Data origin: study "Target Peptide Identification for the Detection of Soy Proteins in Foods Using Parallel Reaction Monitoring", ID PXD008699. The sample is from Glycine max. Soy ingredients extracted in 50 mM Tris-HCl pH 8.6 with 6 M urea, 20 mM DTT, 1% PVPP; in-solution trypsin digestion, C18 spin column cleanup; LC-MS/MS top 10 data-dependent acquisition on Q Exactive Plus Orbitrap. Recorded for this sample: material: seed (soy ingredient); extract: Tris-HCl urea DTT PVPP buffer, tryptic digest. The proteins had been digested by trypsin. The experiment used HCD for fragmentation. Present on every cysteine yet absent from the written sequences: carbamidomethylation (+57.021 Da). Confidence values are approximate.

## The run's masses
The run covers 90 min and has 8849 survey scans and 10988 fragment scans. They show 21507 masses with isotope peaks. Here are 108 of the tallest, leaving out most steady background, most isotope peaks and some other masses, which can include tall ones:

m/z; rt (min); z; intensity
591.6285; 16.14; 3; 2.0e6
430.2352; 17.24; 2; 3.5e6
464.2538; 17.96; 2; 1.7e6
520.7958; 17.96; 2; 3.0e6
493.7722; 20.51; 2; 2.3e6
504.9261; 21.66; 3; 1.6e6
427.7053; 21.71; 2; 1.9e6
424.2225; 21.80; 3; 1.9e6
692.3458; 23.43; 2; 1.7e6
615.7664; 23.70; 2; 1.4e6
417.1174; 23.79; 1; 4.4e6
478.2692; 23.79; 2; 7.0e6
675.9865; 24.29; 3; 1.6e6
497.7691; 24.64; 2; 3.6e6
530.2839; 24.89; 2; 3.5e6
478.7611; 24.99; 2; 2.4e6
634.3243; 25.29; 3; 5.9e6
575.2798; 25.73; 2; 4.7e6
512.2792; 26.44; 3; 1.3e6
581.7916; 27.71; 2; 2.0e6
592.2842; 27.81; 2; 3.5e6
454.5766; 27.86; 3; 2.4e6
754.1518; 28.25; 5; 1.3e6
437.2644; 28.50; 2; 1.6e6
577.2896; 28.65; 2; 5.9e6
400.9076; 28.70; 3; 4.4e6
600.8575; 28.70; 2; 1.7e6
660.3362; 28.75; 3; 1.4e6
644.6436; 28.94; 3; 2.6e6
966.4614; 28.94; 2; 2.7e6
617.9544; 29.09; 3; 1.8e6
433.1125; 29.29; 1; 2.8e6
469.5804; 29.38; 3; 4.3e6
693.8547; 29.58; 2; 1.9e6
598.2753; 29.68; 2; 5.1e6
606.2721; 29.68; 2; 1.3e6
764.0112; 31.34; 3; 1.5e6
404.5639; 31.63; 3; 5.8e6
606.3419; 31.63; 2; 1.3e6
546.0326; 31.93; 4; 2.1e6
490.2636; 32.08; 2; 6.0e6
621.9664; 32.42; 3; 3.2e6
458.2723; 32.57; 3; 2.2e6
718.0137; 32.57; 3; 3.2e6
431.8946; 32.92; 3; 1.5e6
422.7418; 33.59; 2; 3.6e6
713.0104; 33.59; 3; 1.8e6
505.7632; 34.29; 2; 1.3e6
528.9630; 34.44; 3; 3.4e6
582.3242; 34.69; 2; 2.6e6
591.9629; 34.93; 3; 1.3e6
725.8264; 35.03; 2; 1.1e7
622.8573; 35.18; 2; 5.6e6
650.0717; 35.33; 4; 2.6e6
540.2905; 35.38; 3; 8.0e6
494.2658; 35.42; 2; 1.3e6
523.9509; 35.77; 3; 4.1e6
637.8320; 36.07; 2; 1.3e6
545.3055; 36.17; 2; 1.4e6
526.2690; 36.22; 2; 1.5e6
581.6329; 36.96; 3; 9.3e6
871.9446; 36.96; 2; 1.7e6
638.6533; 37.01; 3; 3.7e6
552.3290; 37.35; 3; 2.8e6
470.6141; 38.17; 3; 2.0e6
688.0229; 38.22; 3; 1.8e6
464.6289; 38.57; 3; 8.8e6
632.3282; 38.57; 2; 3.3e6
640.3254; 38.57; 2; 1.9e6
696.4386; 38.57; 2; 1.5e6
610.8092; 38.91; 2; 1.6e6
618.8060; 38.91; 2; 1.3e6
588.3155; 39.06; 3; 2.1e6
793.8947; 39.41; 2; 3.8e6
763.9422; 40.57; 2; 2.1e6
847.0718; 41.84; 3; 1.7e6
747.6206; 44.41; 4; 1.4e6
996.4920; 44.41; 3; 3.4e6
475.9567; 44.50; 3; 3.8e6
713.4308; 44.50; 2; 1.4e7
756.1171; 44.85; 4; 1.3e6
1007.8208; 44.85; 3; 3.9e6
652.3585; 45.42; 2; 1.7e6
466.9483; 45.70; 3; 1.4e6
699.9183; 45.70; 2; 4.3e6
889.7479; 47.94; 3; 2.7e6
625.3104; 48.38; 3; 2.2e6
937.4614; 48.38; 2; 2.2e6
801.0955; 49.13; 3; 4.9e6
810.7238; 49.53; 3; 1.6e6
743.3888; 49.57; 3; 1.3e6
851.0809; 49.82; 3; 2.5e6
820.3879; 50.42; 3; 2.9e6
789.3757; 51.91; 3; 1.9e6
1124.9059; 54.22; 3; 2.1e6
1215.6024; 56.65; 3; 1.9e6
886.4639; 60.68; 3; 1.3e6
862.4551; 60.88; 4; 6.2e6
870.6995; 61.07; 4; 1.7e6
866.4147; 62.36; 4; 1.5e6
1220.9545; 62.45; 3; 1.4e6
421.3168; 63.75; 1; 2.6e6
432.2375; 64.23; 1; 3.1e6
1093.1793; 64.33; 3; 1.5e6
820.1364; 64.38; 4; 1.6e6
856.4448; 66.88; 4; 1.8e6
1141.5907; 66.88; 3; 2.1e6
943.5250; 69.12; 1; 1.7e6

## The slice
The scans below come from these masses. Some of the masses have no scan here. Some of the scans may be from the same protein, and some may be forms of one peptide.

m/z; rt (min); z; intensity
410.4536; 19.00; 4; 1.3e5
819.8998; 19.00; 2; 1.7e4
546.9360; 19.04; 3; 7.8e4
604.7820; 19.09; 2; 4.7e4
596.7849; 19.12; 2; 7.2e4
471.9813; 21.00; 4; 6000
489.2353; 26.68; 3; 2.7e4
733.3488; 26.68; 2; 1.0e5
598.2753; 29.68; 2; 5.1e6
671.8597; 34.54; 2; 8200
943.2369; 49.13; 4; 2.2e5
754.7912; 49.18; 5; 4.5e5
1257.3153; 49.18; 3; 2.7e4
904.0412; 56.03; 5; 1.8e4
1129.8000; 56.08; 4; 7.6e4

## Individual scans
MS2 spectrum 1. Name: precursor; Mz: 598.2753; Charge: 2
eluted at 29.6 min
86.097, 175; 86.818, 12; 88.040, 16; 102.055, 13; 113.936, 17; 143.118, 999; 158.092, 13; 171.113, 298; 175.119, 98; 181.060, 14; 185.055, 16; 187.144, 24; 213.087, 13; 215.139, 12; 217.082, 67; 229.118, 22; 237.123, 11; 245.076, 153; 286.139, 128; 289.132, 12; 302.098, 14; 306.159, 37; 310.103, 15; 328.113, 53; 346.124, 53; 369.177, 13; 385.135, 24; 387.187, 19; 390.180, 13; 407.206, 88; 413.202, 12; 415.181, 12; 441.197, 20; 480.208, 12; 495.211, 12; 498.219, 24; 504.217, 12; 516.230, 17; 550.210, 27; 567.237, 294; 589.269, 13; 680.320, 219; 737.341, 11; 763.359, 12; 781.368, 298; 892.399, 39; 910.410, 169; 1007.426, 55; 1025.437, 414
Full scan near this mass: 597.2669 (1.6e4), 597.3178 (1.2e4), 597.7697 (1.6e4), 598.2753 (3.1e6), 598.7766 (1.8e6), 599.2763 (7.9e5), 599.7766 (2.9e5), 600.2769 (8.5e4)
Best hit: unidentified

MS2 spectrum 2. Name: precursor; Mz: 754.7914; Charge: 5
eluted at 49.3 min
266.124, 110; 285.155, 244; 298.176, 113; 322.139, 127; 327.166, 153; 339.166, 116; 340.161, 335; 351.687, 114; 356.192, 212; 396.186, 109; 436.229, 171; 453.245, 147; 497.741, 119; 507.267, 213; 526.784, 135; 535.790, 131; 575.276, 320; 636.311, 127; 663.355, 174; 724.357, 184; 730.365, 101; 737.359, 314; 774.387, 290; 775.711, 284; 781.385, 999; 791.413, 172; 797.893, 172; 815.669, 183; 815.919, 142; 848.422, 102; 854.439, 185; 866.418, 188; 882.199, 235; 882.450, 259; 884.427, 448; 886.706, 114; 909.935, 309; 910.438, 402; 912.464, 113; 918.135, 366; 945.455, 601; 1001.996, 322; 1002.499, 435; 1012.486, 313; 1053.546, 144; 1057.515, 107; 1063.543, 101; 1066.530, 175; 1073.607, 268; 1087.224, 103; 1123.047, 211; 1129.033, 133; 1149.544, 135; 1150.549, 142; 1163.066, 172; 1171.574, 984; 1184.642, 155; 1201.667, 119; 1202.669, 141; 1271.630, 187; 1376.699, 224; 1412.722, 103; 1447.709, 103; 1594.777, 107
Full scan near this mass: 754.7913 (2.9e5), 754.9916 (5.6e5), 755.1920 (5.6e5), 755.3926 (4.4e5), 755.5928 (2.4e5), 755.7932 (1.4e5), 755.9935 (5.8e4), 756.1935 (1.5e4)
Best hit: NIQGVAGLGHAPISLPNQLASHFGLQHQFTTCLSR (prob. 90%)
Protein: Basic 7S globulin 2 (Q8RVH5)
Fragment annotation: {"y5": 636.31, "y6": 737.36, "y7": 884.43, "y8": 1012.49, "y9": 1149.54, "y9++": 575.28, "y12": 1447.71, "y12++": 724.36, "y13": 1594.78, "y13++": 797.89, "y14++": 866.42, "y15++": 909.94, "y16++": 945.46, "y17++": 1002.00, "y19++": 1123.05, "y20++": 1171.57, "y20+++": 781.39, "y22++": 1271.63, "y24++": 1376.70, "y24+++": 918.14, "b3": 356.19, "y8-H2O++": 497.74, "y18-NH3++": 1057.52, "y20-NH3++": 1163.07, "b3-NH3": 339.17, "b4-NH3": 396.19, "int(QH)": 266.12, "int(QGV)": 285.16, "int(PIS)": 298.18, "int(PNQ)": 340.16, "int(GLQH)": 436.23, "int(LPNQ)": 453.25, "int(LQHQ)": 507.27, "y15++ 13C": 910.44, "y17++ 13C": 1002.50, "y9 13C": 1150.55}

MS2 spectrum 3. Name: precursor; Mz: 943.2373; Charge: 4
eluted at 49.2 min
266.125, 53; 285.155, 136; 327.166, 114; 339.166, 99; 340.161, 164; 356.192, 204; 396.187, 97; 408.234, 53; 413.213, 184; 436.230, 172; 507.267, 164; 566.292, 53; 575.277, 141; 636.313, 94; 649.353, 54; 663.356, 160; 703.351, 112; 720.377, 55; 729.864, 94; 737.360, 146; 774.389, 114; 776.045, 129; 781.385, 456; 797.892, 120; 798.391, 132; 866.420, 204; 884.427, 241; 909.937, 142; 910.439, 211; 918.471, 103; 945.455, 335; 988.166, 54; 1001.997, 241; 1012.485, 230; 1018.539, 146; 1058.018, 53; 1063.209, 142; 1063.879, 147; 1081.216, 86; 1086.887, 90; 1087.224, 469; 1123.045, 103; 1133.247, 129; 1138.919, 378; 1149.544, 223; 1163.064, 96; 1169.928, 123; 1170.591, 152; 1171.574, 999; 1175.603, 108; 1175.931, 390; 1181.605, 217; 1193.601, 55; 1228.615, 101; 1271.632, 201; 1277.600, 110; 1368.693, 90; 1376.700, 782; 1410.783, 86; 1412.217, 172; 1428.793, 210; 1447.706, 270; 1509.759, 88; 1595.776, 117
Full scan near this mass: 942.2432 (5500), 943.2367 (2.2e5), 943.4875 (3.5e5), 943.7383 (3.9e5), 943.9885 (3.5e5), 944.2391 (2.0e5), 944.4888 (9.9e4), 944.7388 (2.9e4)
The same neutral mass as scan 2, at another charge and at about the same time. Recurring here: scan 2's y15++, y16++, y17++, y19++, y20++, y20+++, y22++ and y24++.
Best hit: NIQGVAGLGHAPISLPNQLASHFGLQHQFTTCLSR (prob. 99%)
Protein: Basic 7S globulin 2 (Q8RVH5)
Fragment annotation: {"y5": 636.31, "y6": 737.36, "y7": 884.43, "y8": 1012.49, "y9": 1149.54, "y9++": 575.28, "y10": 1277.60, "y12": 1447.71, "y13++": 797.89, "y14++": 866.42, "y15++": 909.94, "y16++": 945.46, "y17++": 1002.00, "y19++": 1123.05, "y20++": 1171.57, "y20+++": 781.39, "y22++": 1271.63, "y24++": 1376.70, "y25++": 1412.22, "y29+++": 1063.21, "y30+++": 1086.89, "y32+++": 1138.92, "y33+++": 1181.61, "b3": 356.19, "b4": 413.21, "b11": 1018.54, "b15": 1428.79, "y20-NH3++": 1163.06, "b3-NH3": 339.17, "b4-NH3": 396.19, "b6-NH3": 566.29, "b14-H2O++": 649.35, "b15-H2O": 1410.78, "int(QH)": 266.13, "int(QGV)": 285.16, "int(PNQ)": 340.16, "int(GLQH)": 436.23, "int(LQHQ)": 507.27, "y13++ 13C": 798.39, "y15++ 13C": 910.44}

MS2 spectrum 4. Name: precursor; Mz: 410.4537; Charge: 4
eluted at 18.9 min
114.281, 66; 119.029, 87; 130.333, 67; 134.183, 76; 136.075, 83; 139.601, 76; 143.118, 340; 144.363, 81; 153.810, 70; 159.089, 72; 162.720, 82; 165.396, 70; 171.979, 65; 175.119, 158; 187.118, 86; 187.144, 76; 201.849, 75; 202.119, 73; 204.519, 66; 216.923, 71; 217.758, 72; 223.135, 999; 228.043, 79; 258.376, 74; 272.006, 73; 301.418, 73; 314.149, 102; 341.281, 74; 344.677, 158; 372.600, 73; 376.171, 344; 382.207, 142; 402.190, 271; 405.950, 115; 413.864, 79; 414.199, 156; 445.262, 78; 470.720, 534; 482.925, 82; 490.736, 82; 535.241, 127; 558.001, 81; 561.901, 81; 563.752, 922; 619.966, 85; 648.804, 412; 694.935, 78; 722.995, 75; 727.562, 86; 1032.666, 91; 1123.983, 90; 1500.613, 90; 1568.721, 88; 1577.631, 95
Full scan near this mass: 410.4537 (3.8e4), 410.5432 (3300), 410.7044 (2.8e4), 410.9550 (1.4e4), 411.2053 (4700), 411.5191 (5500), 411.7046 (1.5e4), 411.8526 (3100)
Best hit: QTLGLGEHDQDNRR (prob. 99%)
Protein: Seed maturation protein PM30 (PM30, Q9XET0)
Fragment annotation: {"y1": 175.12, "y3": 445.26, "y3++": 223.14, "y5++": 344.68, "y6++": 402.19, "y7++": 470.72, "y7+++": 314.15, "y8++": 535.24, "y9++": 563.75, "y9+++": 376.17, "y10+++": 413.86, "y11++": 648.80, "b4-H2O": 382.21, "a2": 202.12, "p-H2O++++": 405.95}

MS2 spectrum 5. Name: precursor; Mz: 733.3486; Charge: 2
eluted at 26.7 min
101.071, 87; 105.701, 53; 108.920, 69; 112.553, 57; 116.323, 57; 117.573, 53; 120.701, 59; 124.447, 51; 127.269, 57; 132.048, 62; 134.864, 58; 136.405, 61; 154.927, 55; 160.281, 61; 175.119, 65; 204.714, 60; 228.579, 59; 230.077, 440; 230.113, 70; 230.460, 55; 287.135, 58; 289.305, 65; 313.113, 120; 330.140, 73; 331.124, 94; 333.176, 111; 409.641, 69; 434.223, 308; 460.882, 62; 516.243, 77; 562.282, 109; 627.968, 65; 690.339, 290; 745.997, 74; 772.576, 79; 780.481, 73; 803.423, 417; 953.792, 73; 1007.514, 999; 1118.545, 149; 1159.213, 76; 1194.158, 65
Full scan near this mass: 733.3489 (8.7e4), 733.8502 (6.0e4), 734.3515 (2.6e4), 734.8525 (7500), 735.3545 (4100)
Best hit: DNTQGFLQQTGEK (prob. 99%)
Protein: Seed maturation protein PM30 (PM30, Q9XET0)
Fragment annotation: {"y3": 333.18, "y4": 434.22, "y5": 562.28, "y6": 690.34, "y7": 803.42, "y9": 1007.51, "b2": 230.08, "b3": 331.12, "y10-NH3": 1118.55, "b3-H2O": 313.11, "int(TQ)": 230.11, "int(TQG)": 287.14, "Q immonium": 101.07}

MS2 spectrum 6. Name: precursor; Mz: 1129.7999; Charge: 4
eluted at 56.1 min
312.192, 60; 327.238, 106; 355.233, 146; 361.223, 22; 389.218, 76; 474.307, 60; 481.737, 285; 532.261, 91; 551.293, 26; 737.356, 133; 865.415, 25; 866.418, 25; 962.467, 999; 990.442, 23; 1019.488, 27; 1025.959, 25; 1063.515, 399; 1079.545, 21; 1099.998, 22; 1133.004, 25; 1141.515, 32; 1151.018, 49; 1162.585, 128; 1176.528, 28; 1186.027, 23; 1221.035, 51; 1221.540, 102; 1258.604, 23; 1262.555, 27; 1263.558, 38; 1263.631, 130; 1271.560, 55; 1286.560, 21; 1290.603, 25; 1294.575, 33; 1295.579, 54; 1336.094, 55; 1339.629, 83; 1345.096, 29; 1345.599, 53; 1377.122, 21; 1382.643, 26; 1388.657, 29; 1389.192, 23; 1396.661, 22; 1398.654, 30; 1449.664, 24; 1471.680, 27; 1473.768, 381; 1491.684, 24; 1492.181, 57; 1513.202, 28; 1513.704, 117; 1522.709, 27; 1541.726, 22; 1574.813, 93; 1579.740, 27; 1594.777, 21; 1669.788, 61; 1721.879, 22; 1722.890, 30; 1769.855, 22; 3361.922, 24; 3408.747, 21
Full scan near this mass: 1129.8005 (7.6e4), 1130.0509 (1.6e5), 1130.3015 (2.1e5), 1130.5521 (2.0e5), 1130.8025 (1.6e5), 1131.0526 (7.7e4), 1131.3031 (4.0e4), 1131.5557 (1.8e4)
Best hit: GALIFGDAPNNMQQFHNQDIFHDLAFTPLTVTPQGEYNVR (prob. 90%)
Protein: Basic 7S globulin 2 (Q8RVH5)
Fragment annotation: {"y4": 551.29, "y6": 737.36, "y7": 865.42, "y8": 962.47, "y8++": 481.74, "y9": 1063.52, "y9++": 532.26, "y10": 1162.59, "y11": 1263.63, "y13": 1473.77, "y14": 1574.81, "y15": 1721.88, "y19++": 1079.55, "b4": 355.23, "b26++": 1471.68, "b27-H2O++": 1513.20, "b27-NH3++": 1513.70, "a4": 327.24, "int(TPL)": 312.19, "y7 13C": 866.42, "y15 13C": 1722.89}

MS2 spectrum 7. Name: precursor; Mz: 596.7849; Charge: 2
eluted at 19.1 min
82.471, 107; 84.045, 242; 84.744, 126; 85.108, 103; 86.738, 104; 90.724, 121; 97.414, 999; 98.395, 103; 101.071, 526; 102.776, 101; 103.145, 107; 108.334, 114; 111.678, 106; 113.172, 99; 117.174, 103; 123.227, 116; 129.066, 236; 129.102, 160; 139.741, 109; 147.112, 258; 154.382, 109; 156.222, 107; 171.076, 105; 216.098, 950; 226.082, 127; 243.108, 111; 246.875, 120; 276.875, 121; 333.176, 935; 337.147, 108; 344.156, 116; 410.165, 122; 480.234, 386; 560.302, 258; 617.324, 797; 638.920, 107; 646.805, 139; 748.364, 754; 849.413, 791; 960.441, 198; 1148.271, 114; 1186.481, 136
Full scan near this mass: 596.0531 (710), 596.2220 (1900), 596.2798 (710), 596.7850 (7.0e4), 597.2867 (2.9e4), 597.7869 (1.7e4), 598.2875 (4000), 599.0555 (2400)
Best hit: TNQTMGNIGEK (prob. 99%)
Protein: Seed maturation protein PM30 (PM30, Q9XET0)
Fragment annotation: {"y1": 147.11, "y3": 333.18, "y5": 560.30, "y6": 617.32, "y7": 748.36, "y8": 849.41, "b2": 216.10, "b3": 344.16, "y1-H2O": 129.10, "y9-NH3": 960.44, "y9-H2O++": 480.23, "int(NQ)": 243.11, "E-H2O immonium": 84.05, "Q immonium": 101.07}

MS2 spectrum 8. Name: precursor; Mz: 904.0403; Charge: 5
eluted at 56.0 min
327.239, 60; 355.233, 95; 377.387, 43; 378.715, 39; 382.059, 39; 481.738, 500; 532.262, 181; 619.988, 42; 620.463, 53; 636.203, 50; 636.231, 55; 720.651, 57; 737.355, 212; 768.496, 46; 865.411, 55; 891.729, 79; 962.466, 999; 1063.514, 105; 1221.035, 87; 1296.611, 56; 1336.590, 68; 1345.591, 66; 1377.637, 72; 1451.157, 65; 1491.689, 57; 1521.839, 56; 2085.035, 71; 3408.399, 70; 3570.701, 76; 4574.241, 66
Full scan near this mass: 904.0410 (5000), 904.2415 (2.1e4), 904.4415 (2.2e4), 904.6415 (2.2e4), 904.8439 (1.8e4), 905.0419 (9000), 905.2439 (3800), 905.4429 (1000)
Same neutral mass as scan 6, in a different charge state and at about the same time. Shared peaks include that scan's b4, y6, y7, y8, y8++, y9 and y9++.
Best hit: GALIFGDAPNNMQQFHNQDIFHDLAFTPLTVTPQGEYNVR (prob. 60%); other (prob. 40%)
Protein: Basic 7S globulin 2 (Q8RVH5), if the peptide is right
Fragment annotation: {"y6": 737.36, "y7": 865.41, "y8": 962.47, "y8++": 481.74, "y9": 1063.51, "y9++": 532.26, "b4": 355.23, "a4": 327.24}

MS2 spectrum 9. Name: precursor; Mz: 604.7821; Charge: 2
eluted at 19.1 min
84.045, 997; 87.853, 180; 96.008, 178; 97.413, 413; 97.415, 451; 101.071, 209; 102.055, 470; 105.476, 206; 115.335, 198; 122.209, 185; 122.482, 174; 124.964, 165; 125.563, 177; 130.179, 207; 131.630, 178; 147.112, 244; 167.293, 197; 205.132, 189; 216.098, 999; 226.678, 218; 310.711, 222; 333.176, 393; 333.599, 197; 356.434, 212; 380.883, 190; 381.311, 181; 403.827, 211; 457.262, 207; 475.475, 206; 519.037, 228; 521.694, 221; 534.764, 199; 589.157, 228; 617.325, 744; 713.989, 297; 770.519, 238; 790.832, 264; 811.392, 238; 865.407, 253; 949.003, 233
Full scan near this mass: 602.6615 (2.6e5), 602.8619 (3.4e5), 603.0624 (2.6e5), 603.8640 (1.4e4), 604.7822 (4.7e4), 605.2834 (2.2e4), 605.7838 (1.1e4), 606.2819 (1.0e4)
Compared with scan 7, this peptide measures about 15.99 Da heavier. The peaks in common include scan 7's b2, y1, y3 and y6. Moved by the same mass: scan 7's y8 to 865.41.
Best hit: TNQTM[Oxidation]GNIGEK (prob. 99%)
Protein: Seed maturation protein PM30 (PM30, Q9XET0)
Fragment annotation: {"y1": 147.11, "y3": 333.18, "y6": 617.33, "y8": 865.41, "b2": 216.10, "E-H2O immonium": 84.05, "Q immonium": 101.07, "E immonium": 102.06}

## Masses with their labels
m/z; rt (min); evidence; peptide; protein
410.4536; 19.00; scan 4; QTLGLGEHDQDNRR; PM30
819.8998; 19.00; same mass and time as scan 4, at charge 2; QTLGLGEHDQDNRR; PM30
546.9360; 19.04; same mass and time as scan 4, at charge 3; QTLGLGEHDQDNRR; PM30
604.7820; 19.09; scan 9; TNQTM[Oxidation]GNIGEK; PM30
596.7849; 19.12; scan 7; TNQTMGNIGEK; PM30
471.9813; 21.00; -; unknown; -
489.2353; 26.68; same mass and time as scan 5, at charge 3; DNTQGFLQQTGEK; PM30
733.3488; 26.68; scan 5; DNTQGFLQQTGEK; PM30
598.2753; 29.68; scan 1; unknown; -
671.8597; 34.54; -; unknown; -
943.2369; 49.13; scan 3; NIQGVAGLGHAPISLPNQLASHFGLQHQFTTCLSR; Basic 7S globulin 2 (Q8RVH5)
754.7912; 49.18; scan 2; NIQGVAGLGHAPISLPNQLASHFGLQHQFTTCLSR; Basic 7S globulin 2 (Q8RVH5)
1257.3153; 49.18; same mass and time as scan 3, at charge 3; NIQGVAGLGHAPISLPNQLASHFGLQHQFTTCLSR; Basic 7S globulin 2 (Q8RVH5)
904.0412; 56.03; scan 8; GALIFGDAPNNMQQFHNQDIFHDLAFTPLTVTPQGEYNVR (uncertain); Basic 7S globulin 2 (Q8RVH5), if the peptide is right
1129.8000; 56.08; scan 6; GALIFGDAPNNMQQFHNQDIFHDLAFTPLTVTPQGEYNVR; Basic 7S globulin 2 (Q8RVH5)

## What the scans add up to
- Scans 2, 3 and 6: 2 peptides of Basic 7S globulin 2 (Q8RVH5). These scans cover residues 185-219 and 225-264 of its 433 residues. Scan 8 may belong here too.
- Scans 4, 5, 7 and 9: 3 peptides of Seed maturation protein PM30 (PM30, Q9XET0). These scans cover residues 21-31, 99-111 and 125-138 of its 140 residues.